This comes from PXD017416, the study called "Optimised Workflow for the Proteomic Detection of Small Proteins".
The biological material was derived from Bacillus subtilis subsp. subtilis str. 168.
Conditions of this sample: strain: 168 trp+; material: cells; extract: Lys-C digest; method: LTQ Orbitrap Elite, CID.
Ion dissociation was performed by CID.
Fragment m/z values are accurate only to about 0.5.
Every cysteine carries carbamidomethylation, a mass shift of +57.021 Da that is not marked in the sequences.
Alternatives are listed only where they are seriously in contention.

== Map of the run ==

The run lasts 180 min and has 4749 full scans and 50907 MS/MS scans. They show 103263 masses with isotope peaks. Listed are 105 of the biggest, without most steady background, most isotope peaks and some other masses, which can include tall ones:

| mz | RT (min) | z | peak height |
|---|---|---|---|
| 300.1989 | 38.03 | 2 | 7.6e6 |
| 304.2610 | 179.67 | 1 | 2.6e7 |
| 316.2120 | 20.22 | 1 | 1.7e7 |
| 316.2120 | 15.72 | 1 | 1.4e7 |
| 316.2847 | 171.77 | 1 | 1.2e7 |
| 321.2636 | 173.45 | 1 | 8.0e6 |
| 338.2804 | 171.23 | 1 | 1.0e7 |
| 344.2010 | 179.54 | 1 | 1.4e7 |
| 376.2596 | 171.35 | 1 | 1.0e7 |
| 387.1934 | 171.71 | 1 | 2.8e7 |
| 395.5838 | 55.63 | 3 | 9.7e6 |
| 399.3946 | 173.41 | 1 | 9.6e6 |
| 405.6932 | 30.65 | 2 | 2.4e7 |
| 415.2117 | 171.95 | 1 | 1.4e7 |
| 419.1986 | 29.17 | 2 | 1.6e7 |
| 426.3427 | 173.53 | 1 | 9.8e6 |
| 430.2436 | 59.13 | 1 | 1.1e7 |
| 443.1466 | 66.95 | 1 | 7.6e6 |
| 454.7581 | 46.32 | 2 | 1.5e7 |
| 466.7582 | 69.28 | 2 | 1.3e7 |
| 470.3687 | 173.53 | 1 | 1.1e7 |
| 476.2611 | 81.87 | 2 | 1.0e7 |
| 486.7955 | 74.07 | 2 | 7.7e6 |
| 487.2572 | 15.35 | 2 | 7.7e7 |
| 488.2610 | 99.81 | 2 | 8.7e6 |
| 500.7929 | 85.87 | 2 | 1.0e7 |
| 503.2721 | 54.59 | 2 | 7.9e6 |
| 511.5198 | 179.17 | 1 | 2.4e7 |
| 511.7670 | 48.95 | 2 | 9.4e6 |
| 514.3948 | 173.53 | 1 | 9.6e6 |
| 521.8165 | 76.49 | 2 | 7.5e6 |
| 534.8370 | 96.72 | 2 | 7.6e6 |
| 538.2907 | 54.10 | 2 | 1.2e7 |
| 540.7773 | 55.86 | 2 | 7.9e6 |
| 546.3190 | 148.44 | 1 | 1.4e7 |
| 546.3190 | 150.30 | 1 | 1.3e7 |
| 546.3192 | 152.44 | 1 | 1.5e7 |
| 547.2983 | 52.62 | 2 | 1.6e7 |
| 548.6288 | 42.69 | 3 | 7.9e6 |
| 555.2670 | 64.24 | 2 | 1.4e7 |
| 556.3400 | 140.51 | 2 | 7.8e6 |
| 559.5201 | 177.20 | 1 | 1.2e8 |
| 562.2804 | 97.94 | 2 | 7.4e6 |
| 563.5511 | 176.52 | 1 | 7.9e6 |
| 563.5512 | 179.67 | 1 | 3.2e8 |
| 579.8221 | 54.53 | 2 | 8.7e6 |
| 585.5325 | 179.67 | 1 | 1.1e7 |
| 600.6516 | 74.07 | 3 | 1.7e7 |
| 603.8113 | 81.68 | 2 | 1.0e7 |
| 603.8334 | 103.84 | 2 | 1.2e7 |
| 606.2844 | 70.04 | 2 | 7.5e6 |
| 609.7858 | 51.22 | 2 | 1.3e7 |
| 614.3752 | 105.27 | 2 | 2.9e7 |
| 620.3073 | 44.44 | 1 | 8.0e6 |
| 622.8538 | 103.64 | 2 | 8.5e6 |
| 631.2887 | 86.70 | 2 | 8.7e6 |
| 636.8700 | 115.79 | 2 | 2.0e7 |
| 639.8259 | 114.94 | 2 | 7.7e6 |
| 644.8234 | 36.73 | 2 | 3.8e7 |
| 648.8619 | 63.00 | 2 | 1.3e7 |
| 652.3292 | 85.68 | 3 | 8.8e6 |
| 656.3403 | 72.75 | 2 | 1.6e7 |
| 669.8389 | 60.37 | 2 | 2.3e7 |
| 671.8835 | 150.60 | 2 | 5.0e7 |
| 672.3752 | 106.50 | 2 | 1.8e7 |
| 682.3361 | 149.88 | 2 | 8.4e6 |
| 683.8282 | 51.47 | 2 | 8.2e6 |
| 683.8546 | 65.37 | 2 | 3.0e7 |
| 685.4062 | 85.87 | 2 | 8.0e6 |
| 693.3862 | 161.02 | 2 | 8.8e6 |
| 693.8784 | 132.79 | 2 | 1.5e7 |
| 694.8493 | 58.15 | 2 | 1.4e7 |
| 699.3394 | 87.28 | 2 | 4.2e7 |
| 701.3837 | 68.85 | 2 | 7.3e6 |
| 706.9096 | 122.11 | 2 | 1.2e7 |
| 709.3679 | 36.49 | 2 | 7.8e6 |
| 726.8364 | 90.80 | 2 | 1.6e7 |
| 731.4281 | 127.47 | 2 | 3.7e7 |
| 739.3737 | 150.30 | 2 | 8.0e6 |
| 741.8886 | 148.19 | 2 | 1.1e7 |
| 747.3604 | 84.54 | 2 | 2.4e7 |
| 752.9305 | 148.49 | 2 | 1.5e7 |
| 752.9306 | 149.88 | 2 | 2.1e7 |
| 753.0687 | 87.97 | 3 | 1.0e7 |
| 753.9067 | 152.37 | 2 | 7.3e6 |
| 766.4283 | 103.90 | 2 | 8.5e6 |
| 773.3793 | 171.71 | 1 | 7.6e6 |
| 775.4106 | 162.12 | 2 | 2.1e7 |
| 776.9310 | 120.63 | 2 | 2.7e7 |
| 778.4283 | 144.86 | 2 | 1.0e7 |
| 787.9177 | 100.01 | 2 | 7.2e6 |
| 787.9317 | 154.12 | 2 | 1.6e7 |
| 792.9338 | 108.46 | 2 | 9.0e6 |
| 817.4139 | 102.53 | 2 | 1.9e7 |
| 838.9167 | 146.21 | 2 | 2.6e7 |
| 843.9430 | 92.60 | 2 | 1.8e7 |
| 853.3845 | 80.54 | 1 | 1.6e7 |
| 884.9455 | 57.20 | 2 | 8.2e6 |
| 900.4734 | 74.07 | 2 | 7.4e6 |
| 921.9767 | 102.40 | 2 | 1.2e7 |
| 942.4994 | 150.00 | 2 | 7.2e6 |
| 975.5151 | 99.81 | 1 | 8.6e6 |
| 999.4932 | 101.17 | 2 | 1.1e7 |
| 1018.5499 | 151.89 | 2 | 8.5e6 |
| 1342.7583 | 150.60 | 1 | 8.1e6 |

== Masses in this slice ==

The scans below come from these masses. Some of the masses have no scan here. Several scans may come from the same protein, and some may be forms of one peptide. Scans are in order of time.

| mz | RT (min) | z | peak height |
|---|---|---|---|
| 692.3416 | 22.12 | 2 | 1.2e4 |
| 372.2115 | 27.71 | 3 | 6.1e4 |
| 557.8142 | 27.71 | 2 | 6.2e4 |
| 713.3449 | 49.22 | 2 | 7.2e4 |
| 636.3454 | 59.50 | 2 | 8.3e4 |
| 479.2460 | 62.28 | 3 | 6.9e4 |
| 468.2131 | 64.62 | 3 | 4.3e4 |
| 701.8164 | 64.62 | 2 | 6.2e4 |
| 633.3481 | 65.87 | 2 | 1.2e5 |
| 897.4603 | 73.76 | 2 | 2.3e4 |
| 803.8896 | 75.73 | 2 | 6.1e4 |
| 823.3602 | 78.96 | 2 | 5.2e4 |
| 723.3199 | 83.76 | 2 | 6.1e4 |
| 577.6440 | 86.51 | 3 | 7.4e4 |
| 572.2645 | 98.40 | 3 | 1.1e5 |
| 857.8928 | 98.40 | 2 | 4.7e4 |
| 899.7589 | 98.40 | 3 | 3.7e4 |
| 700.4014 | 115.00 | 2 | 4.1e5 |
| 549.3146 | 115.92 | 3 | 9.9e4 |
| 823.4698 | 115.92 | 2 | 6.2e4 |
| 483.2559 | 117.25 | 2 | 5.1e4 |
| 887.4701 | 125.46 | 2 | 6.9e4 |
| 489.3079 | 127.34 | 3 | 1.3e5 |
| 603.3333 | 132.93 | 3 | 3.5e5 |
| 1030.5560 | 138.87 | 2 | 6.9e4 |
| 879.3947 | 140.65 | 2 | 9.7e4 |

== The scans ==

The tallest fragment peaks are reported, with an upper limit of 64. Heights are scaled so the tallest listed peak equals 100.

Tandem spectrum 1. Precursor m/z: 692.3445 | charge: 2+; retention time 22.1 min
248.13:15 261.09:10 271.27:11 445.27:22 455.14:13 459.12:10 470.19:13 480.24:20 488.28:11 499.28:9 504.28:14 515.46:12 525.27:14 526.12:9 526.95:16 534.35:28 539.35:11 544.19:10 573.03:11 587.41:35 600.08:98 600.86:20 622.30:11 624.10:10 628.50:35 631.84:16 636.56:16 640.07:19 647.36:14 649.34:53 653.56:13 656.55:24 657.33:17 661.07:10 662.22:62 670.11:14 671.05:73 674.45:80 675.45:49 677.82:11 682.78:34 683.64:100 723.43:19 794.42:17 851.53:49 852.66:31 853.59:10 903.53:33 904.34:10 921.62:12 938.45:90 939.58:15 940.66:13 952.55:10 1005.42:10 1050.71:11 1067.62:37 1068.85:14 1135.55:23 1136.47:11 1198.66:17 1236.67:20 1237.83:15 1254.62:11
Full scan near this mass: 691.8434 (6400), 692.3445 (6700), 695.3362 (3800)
ID: AIMESGASRTMTK with an M+1 precursor
Estimated probability: 99%
Protein: Para-nitrobenzyl esterase (pnbA, P37967)
Peaks accounted for: 248.13 [y2+], 445.27 [b4+], 480.24 [y4+], 504.28 [a5+], 534.35 [y10++], 600.08 [y11++], 656.55 [y12++], 682.78 [precursor-H2O++], 723.43 [y6+], 794.42 [y7+], 851.53 [y8+], 852.66 [y8+ 13C], 903.53 [b9+], 904.34 [b9+ 13C], 938.45 [y9+], 939.58 [y9+ 13C], 1067.62 [y10+], 1135.55 [b11+], 1136.47 [b11+ 13C], 1198.66 [y11+], 1236.67 [b12+], 1237.83 [b12+ 13C]

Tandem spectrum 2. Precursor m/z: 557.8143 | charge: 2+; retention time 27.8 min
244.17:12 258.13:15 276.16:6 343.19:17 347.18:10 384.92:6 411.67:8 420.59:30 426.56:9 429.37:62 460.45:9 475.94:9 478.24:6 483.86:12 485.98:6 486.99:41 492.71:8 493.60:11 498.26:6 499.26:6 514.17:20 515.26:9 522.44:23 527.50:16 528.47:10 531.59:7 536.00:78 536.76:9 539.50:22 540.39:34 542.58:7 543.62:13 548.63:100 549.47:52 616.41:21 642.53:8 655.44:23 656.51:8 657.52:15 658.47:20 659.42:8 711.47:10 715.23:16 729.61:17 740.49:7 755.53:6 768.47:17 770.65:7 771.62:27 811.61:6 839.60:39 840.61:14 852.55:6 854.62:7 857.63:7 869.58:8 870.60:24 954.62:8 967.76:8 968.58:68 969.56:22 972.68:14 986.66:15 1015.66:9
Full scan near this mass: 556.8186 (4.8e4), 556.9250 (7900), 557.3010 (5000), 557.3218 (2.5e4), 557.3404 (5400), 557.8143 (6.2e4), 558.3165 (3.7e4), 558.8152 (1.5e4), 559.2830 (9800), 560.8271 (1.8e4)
ID: AADQLRIAEK
Estimated probability: 99%
Protein: Para-nitrobenzyl esterase (pnbA, P37967)
Peaks accounted for: 258.13 [b3+], 276.16 [y2+], 347.18 [y3+], 384.92 [b7++], 420.59 [b8++ or y7-H2O++], 429.37 [y7++], 460.45 [y4+], 486.99 [y8++], 499.26 [b5+], 522.44 [y9++], 548.63 [precursor-H2O++], 616.41 [y5+], 655.44 [b6+], 656.51 [b6+ 13C], 711.47 [y6-H2O+], 729.61 [y6+], 740.49 [a7+], 768.47 [b7+], 811.61 [a8+], 839.60 [b8+], 840.61 [b8+ 13C], 857.63 [y7+], 954.62 [y8-H2O+], 968.58 [b9+], 969.56 [b9+ 13C], 972.68 [y8+]

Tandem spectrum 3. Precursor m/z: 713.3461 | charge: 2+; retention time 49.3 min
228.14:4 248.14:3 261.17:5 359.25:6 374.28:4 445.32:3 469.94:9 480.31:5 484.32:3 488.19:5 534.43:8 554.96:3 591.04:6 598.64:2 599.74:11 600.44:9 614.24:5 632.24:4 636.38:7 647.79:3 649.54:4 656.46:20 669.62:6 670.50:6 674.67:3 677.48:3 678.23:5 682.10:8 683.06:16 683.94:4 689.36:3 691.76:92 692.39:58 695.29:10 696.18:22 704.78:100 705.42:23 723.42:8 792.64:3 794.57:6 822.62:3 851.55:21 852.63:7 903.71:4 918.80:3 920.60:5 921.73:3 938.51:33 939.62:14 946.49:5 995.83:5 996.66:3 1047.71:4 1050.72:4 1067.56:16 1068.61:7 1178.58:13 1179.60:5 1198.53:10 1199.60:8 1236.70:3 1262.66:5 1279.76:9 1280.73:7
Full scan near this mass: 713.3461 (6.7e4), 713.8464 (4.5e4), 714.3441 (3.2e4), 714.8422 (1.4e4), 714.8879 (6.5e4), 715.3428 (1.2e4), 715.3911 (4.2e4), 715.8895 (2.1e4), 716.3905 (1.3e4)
ID: (carb)-AIMESGASRTMTK
Estimated probability: 90%
Protein: Para-nitrobenzyl esterase (pnbA, P37967)
Peaks accounted for: 228.14 [b2+], 248.14 [y2+], 359.25 [b3+], 469.94 [y9++], 480.31 [y4+], 488.19 [b4+], 534.43 [y10++], 599.74 [y11++], 614.24 [b6-H2O+], 632.24 [b6+], 636.38 [y5+], 656.46 [y12++], 704.78 [precursor-H2O++], 705.42 [y6-H2O+], 723.42 [y6+], 794.57 [y7+], 851.55 [y8+], 852.63 [y8+ 13C], 938.51 [y9+], 939.62 [y9+ 13C], 946.49 [b9+], 1067.56 [y10+], 1068.61 [y10+ 13C], 1178.58 [b11+], 1179.60 [b11+ 13C], 1198.53 [y11+], 1199.60 [y11+ 13C], 1262.66 [b12-NH3+], 1279.76 [b12+], 1280.73 [b12+ 13C]

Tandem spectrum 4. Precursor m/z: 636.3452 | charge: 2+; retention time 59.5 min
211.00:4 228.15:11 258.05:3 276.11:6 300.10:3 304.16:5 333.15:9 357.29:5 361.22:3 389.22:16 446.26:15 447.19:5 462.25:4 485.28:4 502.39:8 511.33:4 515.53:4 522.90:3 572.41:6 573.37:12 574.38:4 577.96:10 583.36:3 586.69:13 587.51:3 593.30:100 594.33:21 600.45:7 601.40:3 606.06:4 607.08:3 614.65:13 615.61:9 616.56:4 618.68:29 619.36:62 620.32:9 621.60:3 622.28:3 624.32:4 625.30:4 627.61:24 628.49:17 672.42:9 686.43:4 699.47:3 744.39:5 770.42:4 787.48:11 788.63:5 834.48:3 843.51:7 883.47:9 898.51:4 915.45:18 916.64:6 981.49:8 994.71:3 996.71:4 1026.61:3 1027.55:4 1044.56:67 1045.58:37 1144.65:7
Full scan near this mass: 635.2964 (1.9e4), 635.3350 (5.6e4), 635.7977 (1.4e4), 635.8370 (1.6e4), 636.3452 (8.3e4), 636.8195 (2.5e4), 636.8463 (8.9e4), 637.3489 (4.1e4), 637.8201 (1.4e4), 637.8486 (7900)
ID: VQEQDVAILEK
Estimated probability: 99%
Protein: Uncharacterized protein YwnB (ywnB, P71037)
Peaks accounted for: 228.15 [b2+], 276.11 [y2+], 357.29 [b3+], 389.22 [y3+], 502.39 [y4+], 522.90 [y9++], 573.37 [y5+], 574.38 [y5+ 13C], 577.96 [y10-H2O++], 586.69 [y10++], 627.61 [precursor-H2O++], 672.42 [y6+], 699.47 [b6+], 787.48 [y7+], 788.63 [y7+ 13C], 883.47 [b8+], 898.51 [y8-NH3+], 915.45 [y8+], 916.64 [y8+ 13C], 1026.61 [y9-H2O+], 1027.55 [y9-NH3+], 1044.56 [y9+], 1045.58 [y9+ 13C]

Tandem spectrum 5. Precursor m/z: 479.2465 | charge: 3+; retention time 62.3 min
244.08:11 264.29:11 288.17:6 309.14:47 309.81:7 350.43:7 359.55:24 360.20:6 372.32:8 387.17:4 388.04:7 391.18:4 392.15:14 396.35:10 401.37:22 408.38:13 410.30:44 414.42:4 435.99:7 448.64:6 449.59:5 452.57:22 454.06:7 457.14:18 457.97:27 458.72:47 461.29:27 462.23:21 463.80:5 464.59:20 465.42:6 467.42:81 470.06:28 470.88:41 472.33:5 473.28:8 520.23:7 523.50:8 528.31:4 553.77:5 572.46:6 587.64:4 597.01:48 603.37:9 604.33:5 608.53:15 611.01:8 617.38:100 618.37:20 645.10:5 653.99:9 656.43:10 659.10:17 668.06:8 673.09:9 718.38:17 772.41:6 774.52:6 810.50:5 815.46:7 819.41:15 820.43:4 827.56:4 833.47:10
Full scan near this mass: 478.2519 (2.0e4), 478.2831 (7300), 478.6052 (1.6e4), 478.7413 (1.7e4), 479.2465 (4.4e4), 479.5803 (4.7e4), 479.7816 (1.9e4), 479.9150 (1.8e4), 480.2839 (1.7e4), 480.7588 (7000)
ID: TTRLMDTPEFPK
Estimated probability: 99%
Protein: Uncharacterized protein YwnB (ywnB, P71037)
Peaks accounted for: 244.08 [y2+], 309.14 [y5++], 359.55 [y6++ or b6++], 391.18 [y3+], 401.37 [b7-H2O++], 408.38 [y7-H2O++], 410.30 [b7++], 458.72 [b8++], 472.33 [b4+], 520.23 [y4+], 523.50 [b9++], 597.01 [b10++], 603.37 [b5+], 604.33 [b5+ 13C], 617.38 [y5+], 618.37 [y5+ 13C], 668.06 [y11++], 718.38 [y6+ or b6+], 819.41 [b7+], 820.43 [b7+ 13C], 833.47 [y7+]

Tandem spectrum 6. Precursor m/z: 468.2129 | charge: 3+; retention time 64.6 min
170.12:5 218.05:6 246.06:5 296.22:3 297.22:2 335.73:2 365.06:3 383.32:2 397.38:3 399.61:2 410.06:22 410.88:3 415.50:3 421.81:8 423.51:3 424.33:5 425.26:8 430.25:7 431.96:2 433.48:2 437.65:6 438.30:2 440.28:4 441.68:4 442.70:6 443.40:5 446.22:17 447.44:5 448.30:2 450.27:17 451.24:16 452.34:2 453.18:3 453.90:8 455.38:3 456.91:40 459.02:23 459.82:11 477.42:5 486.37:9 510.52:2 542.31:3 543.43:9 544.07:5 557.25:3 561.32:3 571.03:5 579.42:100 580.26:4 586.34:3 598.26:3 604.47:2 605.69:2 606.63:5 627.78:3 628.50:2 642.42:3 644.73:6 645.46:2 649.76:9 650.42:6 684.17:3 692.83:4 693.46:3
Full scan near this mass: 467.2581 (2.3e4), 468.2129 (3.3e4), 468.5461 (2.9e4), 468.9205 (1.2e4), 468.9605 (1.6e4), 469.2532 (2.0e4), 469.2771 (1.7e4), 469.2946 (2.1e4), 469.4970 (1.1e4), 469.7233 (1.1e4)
ID: NMWEIHDMAQK
Estimated probability: 99%
Protein: Antilisterial bacteriocin subtilosin biosynthesis protein AlbA (albA, P71011)
Peaks accounted for: 246.06 [b2+], 421.81 [y7++], 486.37 [y8++], 561.32 [b4+], 579.42 [y9++]

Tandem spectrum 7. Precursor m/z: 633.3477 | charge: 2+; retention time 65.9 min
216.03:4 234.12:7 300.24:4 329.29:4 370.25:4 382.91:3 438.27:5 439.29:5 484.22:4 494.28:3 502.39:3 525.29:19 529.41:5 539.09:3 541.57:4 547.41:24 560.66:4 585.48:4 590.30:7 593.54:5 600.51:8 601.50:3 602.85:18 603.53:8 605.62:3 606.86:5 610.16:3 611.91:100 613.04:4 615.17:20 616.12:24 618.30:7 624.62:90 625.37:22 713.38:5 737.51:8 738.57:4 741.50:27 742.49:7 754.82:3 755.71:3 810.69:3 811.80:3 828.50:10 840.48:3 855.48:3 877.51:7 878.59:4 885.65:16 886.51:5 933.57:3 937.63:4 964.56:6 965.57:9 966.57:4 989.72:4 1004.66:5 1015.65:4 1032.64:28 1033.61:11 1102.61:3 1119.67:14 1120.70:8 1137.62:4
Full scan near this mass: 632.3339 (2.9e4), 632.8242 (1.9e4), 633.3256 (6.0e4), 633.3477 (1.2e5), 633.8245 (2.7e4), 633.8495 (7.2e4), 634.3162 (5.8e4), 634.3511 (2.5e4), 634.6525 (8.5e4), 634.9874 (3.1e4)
ID: (carb)-ERTVVISGFSK
Estimated probability: 85%
Protein: Putative aminotransferase YugH (yugH, Q795M6)
Peaks accounted for: 234.12 [y2+], 329.29 [b2+], 438.27 [y4+], 525.29 [y5+], 529.41 [b4+], 547.41 [y10++], 600.51 [a5+], 624.62 [precursor-H2O++], 737.51 [y7+], 738.57 [y7+ 13C], 741.50 [b6+], 742.49 [b6+ 13C], 828.50 [b7+], 885.65 [b8+], 886.51 [b8+ 13C], 937.63 [y9+], 1004.66 [a9+], 1015.65 [b9-NH3+], 1032.64 [b9+], 1033.61 [b9+ 13C], 1102.61 [b10-NH3+], 1119.67 [b10+], 1120.70 [b10+ 13C]

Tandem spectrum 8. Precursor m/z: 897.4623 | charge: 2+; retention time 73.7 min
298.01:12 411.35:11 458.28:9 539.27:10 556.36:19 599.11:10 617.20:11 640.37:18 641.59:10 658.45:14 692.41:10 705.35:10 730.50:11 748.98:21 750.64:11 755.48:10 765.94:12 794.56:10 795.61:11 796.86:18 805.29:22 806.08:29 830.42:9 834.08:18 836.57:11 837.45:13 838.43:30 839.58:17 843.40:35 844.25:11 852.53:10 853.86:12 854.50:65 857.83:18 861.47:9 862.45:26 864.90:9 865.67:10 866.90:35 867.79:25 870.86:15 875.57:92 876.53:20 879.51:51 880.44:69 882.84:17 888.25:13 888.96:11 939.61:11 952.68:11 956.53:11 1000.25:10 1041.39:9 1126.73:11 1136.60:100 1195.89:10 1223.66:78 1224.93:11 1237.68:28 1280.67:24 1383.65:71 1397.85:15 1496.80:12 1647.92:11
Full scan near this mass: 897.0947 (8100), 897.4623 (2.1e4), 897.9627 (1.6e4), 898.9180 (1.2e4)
ID: AILICSPSNPTGSVYSK
Estimated probability: 99%
Protein: Putative aminotransferase YugH (yugH, Q795M6)
Peaks accounted for: 411.35 [b4+], 640.37 [y6+ or b6-H2O+], 658.45 [b6+], 692.41 [y13++], 748.98 [y14++], 755.48 [b7+], 838.43 [y8+], 839.58 [y8+ 13C], 956.53 [b9+], 1136.60 [y11+], 1223.66 [y12+], 1280.67 [b13-H2O+], 1383.65 [y13+], 1397.85 [b14+], 1496.80 [y14+], 1647.92 [b16+]

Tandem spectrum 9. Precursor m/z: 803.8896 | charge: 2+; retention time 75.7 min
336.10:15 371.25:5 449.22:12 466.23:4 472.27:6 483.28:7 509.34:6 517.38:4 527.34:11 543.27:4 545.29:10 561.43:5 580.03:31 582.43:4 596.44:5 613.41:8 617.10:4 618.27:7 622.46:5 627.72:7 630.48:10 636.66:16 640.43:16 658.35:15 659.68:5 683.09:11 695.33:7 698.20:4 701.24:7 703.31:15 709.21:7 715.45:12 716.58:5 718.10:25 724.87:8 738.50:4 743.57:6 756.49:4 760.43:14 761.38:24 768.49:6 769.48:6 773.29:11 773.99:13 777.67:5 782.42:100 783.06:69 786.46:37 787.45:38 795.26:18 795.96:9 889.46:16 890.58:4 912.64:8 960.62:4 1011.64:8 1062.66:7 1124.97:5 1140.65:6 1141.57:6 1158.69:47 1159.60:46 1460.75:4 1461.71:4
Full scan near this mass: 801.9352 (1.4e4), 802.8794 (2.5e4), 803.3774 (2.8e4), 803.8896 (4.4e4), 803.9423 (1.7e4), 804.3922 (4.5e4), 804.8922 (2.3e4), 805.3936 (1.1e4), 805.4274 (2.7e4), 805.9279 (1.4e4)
ID: (carb)-EYLPTASNQGENLK
Estimated probability: 40%
Protein: Uncharacterized protein YwnB (ywnB, P71037), if the peptide is right
Peaks accounted for: 336.10 [b2+], 449.22 [b3+], 543.27 [y5-NH3+], 580.03 [y11++], 636.66 [y12++], 718.10 [y13++], 787.45 [b7-H2O+], 889.46 [y8+], 890.58 [y8+ 13C], 960.62 [y9+], 1140.65 [y11-H2O+], 1158.69 [y11+], 1460.75 [b13+], 1461.71 [b13+ 13C]

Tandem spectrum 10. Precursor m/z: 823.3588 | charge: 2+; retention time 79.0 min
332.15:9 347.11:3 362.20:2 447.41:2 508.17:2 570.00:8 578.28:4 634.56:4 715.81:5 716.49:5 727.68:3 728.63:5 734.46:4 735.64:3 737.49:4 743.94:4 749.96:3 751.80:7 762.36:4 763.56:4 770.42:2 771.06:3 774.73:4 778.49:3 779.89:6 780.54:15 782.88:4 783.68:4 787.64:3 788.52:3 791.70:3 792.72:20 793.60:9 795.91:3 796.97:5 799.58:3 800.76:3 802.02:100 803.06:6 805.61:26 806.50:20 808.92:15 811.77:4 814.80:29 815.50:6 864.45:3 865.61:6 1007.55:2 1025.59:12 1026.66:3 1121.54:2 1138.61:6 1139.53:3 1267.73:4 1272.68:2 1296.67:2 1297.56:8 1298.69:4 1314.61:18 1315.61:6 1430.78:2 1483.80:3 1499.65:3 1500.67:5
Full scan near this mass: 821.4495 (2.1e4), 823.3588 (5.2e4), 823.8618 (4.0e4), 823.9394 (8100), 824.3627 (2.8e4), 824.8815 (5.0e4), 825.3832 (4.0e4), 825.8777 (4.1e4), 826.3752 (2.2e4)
ID: (carb)-TAYELCMRMDGQK
Estimated probability: 85%
Protein: Antilisterial bacteriocin subtilosin biosynthesis protein AlbA (albA, P71011)
Peaks accounted for: 332.15 [y3+], 447.41 [y4+], 508.17 [b4+], 570.00 [y9++], 578.28 [y5+], 634.56 [y10++], 734.46 [y6+], 865.61 [y7+], 1007.55 [y8-H2O+], 1025.59 [y8+], 1026.66 [y8+ 13C], 1121.54 [y9-NH3+], 1138.61 [y9+], 1139.53 [y9+ 13C], 1267.73 [y10+], 1296.67 [b10-H2O+], 1297.56 [b10-NH3+], 1298.69 [b10-NH3+ 13C], 1314.61 [b10+], 1315.61 [b10+ 13C], 1430.78 [y11+], 1483.80 [y12-H2O+], 1499.65 [b12+]

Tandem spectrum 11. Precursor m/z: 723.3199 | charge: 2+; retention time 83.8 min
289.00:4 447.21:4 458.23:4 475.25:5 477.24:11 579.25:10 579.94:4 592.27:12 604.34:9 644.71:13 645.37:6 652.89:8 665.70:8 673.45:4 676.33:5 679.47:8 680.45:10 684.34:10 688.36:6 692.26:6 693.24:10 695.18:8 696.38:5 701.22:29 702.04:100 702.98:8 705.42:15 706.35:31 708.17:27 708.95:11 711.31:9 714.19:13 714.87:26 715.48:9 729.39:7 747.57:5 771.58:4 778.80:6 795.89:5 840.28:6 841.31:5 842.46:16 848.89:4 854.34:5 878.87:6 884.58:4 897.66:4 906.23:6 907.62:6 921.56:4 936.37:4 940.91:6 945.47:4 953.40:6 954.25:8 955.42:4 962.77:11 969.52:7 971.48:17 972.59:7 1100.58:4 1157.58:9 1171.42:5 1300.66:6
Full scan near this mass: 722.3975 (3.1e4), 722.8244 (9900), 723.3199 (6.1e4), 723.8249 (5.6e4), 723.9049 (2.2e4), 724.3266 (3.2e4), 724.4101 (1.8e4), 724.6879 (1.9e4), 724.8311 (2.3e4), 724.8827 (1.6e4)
Compared with scan 6, this peptide measures about 43.01 Da heavier. Recurring here: scan 6's y9++. Moved by the same mass: scan 6's b2+ to 289.00, b4+ to 604.34.
ID: (carb)-NMWEIHDMAQK
Estimated probability: 85%
Protein: Antilisterial bacteriocin subtilosin biosynthesis protein AlbA (albA, P71011)
Peaks accounted for: 289.00 [b2+], 447.21 [a3+], 458.23 [b3-NH3+], 475.25 [b3+], 477.24 [y4+], 579.25 [y9++], 592.27 [y5+], 604.34 [b4+], 644.71 [y10++], 711.31 [y6-H2O+], 714.19 [precursor-H2O++], 729.39 [y6+], 842.46 [y7+], 854.34 [b6+], 953.40 [y8-H2O+], 969.52 [b7+], 971.48 [y8+], 972.59 [y8+ 13C], 1100.58 [b8+], 1157.58 [y9+], 1171.42 [b9+]

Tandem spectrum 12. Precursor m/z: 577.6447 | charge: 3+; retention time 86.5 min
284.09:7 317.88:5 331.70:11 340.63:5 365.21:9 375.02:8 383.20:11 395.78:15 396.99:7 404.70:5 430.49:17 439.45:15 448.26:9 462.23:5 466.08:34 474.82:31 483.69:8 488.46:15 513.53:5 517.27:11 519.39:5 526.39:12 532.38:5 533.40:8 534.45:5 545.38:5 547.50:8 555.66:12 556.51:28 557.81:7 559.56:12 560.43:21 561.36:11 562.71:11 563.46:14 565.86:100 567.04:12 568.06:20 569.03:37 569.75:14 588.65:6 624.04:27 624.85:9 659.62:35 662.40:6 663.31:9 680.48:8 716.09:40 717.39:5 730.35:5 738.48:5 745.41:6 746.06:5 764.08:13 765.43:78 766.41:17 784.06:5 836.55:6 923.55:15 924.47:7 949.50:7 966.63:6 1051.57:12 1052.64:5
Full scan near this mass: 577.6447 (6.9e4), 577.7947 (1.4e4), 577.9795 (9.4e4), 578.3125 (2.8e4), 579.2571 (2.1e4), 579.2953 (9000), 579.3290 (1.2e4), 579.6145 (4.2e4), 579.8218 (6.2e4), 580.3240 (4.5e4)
ID: QLSHTIQSAWITFAK
Estimated probability: 99%
Protein: Para-nitrobenzyl esterase (pnbA, P37967)
Peaks accounted for: 284.09 [b5++], 340.63 [b6++], 365.21 [y3+], 383.20 [y6++], 395.78 [b7-H2O++], 404.70 [b7++], 466.08 [y4+ or b4+], 474.82 [b9-H2O++], 483.69 [b9++], 517.27 [y9-H2O++], 526.39 [y9++], 663.31 [b6-NH3+], 680.48 [b6+], 745.41 [y13++], 765.43 [y6+], 766.41 [y6+ 13C], 836.55 [y7+], 923.55 [y8+], 924.47 [y8+ 13C], 966.63 [b9+], 1051.57 [y9+], 1052.64 [y9+ 13C]

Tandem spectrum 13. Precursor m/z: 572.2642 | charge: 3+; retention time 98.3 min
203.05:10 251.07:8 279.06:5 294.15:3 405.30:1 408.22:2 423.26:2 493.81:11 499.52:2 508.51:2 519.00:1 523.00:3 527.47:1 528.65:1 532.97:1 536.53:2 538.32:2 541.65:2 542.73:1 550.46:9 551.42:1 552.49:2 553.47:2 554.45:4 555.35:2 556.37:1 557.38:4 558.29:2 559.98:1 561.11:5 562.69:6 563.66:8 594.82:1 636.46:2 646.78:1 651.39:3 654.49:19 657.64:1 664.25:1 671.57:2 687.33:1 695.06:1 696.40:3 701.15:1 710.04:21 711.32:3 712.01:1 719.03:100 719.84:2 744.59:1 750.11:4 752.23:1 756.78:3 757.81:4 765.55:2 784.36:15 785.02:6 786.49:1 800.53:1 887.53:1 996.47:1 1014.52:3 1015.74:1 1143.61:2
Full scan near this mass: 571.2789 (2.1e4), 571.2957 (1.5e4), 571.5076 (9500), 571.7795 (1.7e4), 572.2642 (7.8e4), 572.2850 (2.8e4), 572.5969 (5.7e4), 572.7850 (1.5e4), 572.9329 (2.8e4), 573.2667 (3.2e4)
ID: FMEYEQHVIDEFK
Estimated probability: 99%
Protein: Antilisterial bacteriocin subtilosin biosynthesis protein AlbA (albA, P71011)
Peaks accounted for: 251.07 [a2+], 279.06 [b2+], 294.15 [y2+], 508.51 [y8++], 563.66 [y9-H2O++], 651.39 [y5+], 654.49 [y10++], 710.04 [y11-H2O++], 711.32 [b11++], 719.03 [y11++], 784.36 [y12++]

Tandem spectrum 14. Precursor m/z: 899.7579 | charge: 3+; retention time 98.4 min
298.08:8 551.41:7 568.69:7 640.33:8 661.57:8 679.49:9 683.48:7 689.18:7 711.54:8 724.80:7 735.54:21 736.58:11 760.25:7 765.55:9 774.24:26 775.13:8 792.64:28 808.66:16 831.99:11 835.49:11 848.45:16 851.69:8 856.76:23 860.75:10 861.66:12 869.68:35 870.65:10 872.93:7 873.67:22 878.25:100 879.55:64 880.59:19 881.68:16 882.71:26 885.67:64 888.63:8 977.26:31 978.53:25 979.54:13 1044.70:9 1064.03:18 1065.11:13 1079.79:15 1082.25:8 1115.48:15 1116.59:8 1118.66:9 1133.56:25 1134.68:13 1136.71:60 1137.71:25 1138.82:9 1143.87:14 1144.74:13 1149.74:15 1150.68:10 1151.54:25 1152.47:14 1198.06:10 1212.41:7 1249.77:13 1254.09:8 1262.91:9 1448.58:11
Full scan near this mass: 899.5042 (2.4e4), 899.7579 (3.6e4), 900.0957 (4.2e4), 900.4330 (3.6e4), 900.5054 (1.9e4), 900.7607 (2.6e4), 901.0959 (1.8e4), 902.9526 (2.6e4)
ID: (carb)-CAHCYLESSPEALGTVSIEQFKK
Estimated probability: 75%
Protein: Antilisterial bacteriocin subtilosin biosynthesis protein AlbA (albA, P71011), if the peptide is right
Peaks accounted for: 679.49 [y5+], 689.18 [b11++], 724.80 [b12++], 774.24 [y14++], 792.64 [y6+], 808.66 [y21+++ or y15-H2O++], 848.45 [b6+], 879.55 [y7+], 880.59 [y7+ 13C], 977.26 [b7+], 978.53 [y8+], 979.54 [y8+ 13C], 1064.03 [y19++], 1079.79 [y9+], 1118.66 [y10-H2O+], 1133.56 [b9-H2O+], 1134.68 [b9-H2O+ 13C], 1136.71 [y10+], 1137.71 [y10+ 13C], 1143.87 [y20++], 1151.54 [b9+], 1152.47 [b9+ 13C], 1249.77 [y11+], 1448.58 [b12+]

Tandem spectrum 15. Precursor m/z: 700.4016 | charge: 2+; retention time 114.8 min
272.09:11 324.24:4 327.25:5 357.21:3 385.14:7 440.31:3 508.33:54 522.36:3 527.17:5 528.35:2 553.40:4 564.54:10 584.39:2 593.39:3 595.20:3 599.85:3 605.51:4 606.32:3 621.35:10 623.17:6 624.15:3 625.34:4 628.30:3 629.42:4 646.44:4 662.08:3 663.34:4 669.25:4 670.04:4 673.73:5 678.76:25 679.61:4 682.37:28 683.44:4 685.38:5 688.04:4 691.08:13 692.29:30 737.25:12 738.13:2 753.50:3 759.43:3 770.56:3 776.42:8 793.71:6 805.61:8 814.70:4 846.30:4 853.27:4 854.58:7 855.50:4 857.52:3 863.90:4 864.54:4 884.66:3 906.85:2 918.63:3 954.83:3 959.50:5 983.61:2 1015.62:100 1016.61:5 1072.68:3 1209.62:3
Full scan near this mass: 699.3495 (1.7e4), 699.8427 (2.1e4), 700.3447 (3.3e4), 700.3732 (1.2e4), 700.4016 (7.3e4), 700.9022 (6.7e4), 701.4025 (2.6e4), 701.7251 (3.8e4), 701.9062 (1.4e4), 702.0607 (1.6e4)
ID: (carb)-DLIPIIPYERK
Estimated probability: 80%
Protein: Antilisterial bacteriocin subtilosin biosynthesis protein AlbA (albA, P71011), if the peptide is right
Peaks accounted for: 272.09 [b2+], 357.21 [a3+], 385.14 [b3+], 508.33 [y8++], 621.35 [y10++], 691.08 [precursor-H2O++], 692.29 [y5+], 918.63 [y7+], 1015.62 [y8+], 1016.61 [y8+ 13C]

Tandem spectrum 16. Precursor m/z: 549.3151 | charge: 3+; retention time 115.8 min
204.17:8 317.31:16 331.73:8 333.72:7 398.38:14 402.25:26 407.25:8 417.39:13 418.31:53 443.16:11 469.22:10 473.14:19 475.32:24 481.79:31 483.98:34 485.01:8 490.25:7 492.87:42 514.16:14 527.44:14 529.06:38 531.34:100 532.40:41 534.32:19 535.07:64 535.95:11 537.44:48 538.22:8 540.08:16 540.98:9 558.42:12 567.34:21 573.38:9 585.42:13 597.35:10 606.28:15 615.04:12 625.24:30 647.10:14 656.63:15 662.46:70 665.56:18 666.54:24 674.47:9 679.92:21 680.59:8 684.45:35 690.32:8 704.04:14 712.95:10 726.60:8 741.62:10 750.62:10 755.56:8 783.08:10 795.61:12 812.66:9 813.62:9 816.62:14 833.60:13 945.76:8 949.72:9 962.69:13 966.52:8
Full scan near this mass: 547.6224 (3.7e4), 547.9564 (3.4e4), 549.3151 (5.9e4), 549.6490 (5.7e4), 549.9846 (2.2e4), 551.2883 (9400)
ID: ELRSVVEK(carb)MITLGK
Estimated probability: 90%
Protein: Large ribosomal subunit protein bL17 (rplQ, P20277)
Peaks accounted for: 204.17 [y2+], 317.31 [y3+], 331.73 [y6++], 333.72 [b6-H2O++], 398.38 [b7-H2O++], 407.25 [b7++], 417.39 [y7++], 418.31 [y4+], 481.79 [y8++], 483.98 [b8-H2O++], 492.87 [b8++], 531.34 [y5+], 532.40 [y5+ 13C], 558.42 [b9++], 567.34 [b5-H2O+], 585.42 [b5+], 615.04 [b10++], 662.46 [y6+], 665.56 [b11++], 684.45 [b6+], 712.95 [b12-H2O++], 741.62 [b13-H2O++], 750.62 [b13++], 833.60 [y7+], 962.69 [y8+], 966.52 [b8-H2O+]

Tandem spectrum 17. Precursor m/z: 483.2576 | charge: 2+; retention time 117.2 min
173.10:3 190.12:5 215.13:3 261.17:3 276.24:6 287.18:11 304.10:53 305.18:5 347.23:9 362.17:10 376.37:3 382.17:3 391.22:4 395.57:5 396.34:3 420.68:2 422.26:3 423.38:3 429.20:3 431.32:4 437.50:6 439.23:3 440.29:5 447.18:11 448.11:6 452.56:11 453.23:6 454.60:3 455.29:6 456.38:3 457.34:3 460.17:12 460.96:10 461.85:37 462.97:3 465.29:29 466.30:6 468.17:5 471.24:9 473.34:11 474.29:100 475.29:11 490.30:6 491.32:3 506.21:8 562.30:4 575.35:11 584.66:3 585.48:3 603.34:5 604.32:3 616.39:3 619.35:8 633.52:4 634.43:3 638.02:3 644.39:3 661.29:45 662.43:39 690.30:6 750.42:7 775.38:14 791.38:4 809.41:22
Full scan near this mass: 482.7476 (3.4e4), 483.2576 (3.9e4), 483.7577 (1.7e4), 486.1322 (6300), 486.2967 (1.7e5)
ID: (carb)-LFSDIATR
Estimated probability: 70%
Protein: Large ribosomal subunit protein bL17 (rplQ, P20277), if the peptide is right
Peaks accounted for: 287.18 [b2-NH3+], 304.10 [b2+], 347.23 [y3+], 391.22 [b3+], 460.17 [y4+], 474.29 [precursor-H2O++], 506.21 [b4+], 575.35 [y5+], 619.35 [b5+], 644.39 [y6-H2O+], 690.30 [b6+], 809.41 [y7+]

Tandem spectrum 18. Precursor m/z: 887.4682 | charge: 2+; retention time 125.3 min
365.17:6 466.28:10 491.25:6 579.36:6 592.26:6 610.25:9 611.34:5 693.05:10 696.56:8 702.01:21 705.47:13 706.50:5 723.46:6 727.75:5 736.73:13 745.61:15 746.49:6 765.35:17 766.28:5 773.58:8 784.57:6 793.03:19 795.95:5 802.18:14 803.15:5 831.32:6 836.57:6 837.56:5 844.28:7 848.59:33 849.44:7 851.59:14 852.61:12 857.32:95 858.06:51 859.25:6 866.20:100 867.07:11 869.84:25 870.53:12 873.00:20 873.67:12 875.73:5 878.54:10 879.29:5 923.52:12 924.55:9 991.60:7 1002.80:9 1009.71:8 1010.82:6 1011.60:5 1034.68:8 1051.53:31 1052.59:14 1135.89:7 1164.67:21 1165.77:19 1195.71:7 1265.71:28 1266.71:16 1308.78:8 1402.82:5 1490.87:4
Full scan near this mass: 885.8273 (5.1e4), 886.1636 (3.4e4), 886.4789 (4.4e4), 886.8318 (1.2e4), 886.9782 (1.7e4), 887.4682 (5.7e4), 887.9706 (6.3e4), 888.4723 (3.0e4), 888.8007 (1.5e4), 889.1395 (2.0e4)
Relative to scan 12, this peptide measures about 43.01 Da heavier. The peaks in common include that scan's y3+, y6+, y7+, y8+, y9+ and y13++. Shifted by that mass: scan 12's b6+ to 723.46.
ID: (carb)-QLSHTIQSAWITFAK
Estimated probability: 85%
Protein: Para-nitrobenzyl esterase (pnbA, P37967)
Peaks accounted for: 365.17 [y3+], 466.28 [y4+], 491.25 [b4-H2O+], 579.36 [y5+], 592.26 [b5-H2O+], 610.25 [b5+], 611.34 [b5+ 13C], 693.05 [y12-H2O++], 702.01 [y12++], 705.47 [b6-H2O+ or b12++], 723.46 [b6+], 745.61 [y13++], 765.35 [y6+], 766.28 [y6+ 13C], 793.03 [y14-H2O++], 802.18 [y14++], 836.57 [y7+], 851.59 [b7+], 878.54 [precursor-H2O++], 923.52 [y8+], 991.60 [b9-H2O+], 1051.53 [y9+], 1052.59 [y9+ 13C], 1164.67 [y10+], 1165.77 [y10+ 13C], 1195.71 [b10+], 1265.71 [y11+], 1266.71 [y11+ 13C], 1308.78 [b11+], 1402.82 [y12+]

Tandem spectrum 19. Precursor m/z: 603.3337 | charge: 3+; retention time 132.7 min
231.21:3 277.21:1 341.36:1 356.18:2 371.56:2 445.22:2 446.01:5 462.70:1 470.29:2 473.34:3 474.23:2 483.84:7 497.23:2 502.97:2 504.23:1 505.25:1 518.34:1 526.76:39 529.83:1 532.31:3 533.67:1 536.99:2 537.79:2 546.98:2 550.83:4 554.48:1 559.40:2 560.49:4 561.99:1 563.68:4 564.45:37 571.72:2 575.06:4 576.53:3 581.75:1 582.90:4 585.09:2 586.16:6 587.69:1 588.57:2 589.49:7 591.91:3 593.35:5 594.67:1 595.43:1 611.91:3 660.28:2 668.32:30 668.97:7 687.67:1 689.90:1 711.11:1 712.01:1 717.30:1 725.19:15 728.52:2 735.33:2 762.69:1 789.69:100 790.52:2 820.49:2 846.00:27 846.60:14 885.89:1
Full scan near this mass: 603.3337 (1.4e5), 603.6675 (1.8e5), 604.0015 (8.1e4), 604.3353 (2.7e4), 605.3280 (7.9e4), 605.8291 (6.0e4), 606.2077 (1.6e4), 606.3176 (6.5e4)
ID: (carb)-LGPRRGDGAPMAIIELV
Estimated probability: 35%
Protein: Large ribosomal subunit protein bL17 (rplQ, P20277), if the peptide is right
Peaks accounted for: 231.21 [y2+], 473.34 [y4+], 526.76 [b15+++], 564.45 [b16+++], 576.53 [b11++], 611.91 [b12++], 668.32 [b13++], 725.19 [b14++], 789.69 [b15++], 846.00 [b16++]

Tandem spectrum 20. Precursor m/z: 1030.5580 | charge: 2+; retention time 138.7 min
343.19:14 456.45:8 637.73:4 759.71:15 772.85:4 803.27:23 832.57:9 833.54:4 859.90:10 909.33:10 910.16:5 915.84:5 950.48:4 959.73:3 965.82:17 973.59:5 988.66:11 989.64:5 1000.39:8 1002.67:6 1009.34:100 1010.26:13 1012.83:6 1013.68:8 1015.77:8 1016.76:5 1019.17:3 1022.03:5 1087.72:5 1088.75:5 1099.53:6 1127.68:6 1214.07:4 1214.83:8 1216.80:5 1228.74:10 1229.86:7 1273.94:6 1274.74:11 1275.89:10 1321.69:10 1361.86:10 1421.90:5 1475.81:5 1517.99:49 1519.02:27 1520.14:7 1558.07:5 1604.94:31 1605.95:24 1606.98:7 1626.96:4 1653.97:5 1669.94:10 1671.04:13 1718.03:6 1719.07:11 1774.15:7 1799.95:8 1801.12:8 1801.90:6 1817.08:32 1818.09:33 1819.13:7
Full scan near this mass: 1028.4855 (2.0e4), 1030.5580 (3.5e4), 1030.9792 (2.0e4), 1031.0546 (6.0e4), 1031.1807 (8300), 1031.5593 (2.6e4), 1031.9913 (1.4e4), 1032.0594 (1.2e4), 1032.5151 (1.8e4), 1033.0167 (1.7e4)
ID: (carb)-SIVISPFGEVRPCALFPK
Estimated probability: 75%
Protein: Antilisterial bacteriocin subtilosin biosynthesis protein AlbA (albA, P71011), if the peptide is right
Peaks accounted for: 343.19 [b3+], 456.45 [b4+], 759.71 [y13++], 803.27 [y14++], 832.57 [y7+], 833.54 [y7+ 13C], 859.90 [y15++], 909.33 [y16++ or b16++], 965.82 [y17++], 973.59 [b9+], 988.66 [y8+], 989.64 [y8+ 13C], 1087.72 [y9+], 1088.75 [y9+ 13C], 1216.80 [y10+], 1228.74 [b11+], 1229.86 [b11+ 13C], 1517.99 [y13+], 1519.02 [y13+ 13C], 1604.94 [y14+], 1605.95 [y14+ 13C], 1669.94 [b15+], 1671.04 [b15+ 13C], 1718.03 [y15+], 1817.08 [y16+], 1818.09 [y16+ 13C]

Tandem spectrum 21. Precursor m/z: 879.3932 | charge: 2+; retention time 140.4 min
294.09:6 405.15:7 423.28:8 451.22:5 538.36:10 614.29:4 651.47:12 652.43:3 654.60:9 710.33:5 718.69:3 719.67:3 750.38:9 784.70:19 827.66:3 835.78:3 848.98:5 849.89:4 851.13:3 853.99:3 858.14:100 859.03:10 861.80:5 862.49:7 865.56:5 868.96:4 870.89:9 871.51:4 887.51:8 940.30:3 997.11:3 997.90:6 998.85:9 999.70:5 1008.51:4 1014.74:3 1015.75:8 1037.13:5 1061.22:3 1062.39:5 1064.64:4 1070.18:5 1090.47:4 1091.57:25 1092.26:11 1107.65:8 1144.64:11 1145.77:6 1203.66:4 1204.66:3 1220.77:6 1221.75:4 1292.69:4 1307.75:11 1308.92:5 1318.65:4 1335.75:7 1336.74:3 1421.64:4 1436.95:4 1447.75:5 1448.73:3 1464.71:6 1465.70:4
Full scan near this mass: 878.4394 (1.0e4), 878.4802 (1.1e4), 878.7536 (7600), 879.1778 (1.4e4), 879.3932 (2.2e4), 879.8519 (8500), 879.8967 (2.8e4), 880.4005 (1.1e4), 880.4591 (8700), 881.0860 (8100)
Against scan 13, this peptide measures about 43.00 Da heavier. Shared peaks include that scan's y5+, y10++ and y12++.
ID: (carb)-FMEYEQHVIDEFK
Estimated probability: 90%
Protein: Antilisterial bacteriocin subtilosin biosynthesis protein AlbA (albA, P71011)
Peaks accounted for: 451.22 [b3+], 538.36 [y4+], 614.29 [b4+], 651.47 [y5+], 652.43 [y5+ 13C], 654.60 [y10++], 750.38 [y6+], 784.70 [y12++], 871.51 [b6+], 887.51 [y7+], 1008.51 [b7+], 1015.75 [y8+], 1090.47 [b8-NH3+], 1107.65 [b8+], 1144.64 [y9+], 1145.77 [y9+ 13C], 1203.66 [b9-NH3+], 1220.77 [b9+], 1221.75 [b9+ 13C], 1307.75 [y10+], 1308.92 [y10+ 13C], 1318.65 [b10-NH3+], 1335.75 [b10+], 1336.74 [b10+ 13C], 1447.75 [b11-NH3+], 1448.73 [b11-NH3+ 13C], 1464.71 [b11+], 1465.70 [b11+ 13C]

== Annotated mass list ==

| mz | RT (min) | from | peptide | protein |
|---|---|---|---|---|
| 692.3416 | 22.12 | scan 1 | AIMESGASRTMTK with an M+1 precursor | pnbA |
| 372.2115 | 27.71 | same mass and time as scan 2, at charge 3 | AADQLRIAEK | pnbA |
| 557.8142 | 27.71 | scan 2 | AADQLRIAEK | pnbA |
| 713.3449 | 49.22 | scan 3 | (carb)-AIMESGASRTMTK | pnbA |
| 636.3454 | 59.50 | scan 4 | VQEQDVAILEK | ywnB |
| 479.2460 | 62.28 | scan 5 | TTRLMDTPEFPK | ywnB |
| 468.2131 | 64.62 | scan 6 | NMWEIHDMAQK | albA |
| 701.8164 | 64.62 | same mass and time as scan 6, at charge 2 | NMWEIHDMAQK | albA |
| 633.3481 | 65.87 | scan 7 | (carb)-ERTVVISGFSK | yugH |
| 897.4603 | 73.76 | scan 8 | AILICSPSNPTGSVYSK | yugH |
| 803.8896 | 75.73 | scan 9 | (carb)-EYLPTASNQGENLK (only a guess) | ywnB, if the peptide is right |
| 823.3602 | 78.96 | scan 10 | (carb)-TAYELCMRMDGQK | albA |
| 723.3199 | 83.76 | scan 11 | (carb)-NMWEIHDMAQK | albA |
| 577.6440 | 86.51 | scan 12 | QLSHTIQSAWITFAK | pnbA |
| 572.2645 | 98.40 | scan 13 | FMEYEQHVIDEFK | albA |
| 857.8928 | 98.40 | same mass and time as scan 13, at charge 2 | FMEYEQHVIDEFK | albA |
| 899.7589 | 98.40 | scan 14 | (carb)-CAHCYLESSPEALGTVSIEQFKK (uncertain) | albA, if the peptide is right |
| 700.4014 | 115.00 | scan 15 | (carb)-DLIPIIPYERK (uncertain) | albA, if the peptide is right |
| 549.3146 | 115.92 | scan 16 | ELRSVVEK(carb)MITLGK | rplQ |
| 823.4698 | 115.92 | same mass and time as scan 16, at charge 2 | ELRSVVEK(carb)MITLGK | rplQ |
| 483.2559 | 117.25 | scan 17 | (carb)-LFSDIATR (uncertain) | rplQ, if the peptide is right |
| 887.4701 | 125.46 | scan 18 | (carb)-QLSHTIQSAWITFAK | pnbA |
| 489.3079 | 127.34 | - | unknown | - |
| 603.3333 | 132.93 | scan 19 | (carb)-LGPRRGDGAPMAIIELV (only a guess) | rplQ, if the peptide is right |
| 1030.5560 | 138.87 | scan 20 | (carb)-SIVISPFGEVRPCALFPK (uncertain) | albA, if the peptide is right |
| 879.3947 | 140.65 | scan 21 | (carb)-FMEYEQHVIDEFK | albA |

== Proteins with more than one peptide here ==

- Scans 1, 2, 3, 12 and 18: 3 peptides of Para-nitrobenzyl esterase (pnbA, P37967). These scans cover residues 211-223, 258-267 and 427-441 of its 489 residues.
- Scans 4 and 5: 2 peptides of Uncharacterized protein YwnB (ywnB, P71037). These scans cover residues 37-47 and 112-123 of its 213 residues. Scan 9 may belong here too.
- Scans 6, 10, 11, 13 and 21: 3 peptides of Antilisterial bacteriocin subtilosin biosynthesis protein AlbA (albA, P71011). These scans cover residues 47-59, 270-280 and 316-328 of its 448 residues. Scans 14, 15 and 20 may belong here too.
- Scans 7 and 8: 2 peptides of Putative aminotransferase YugH (yugH, Q795M6). These scans cover residues 165-181 and 224-234 of its 386 residues.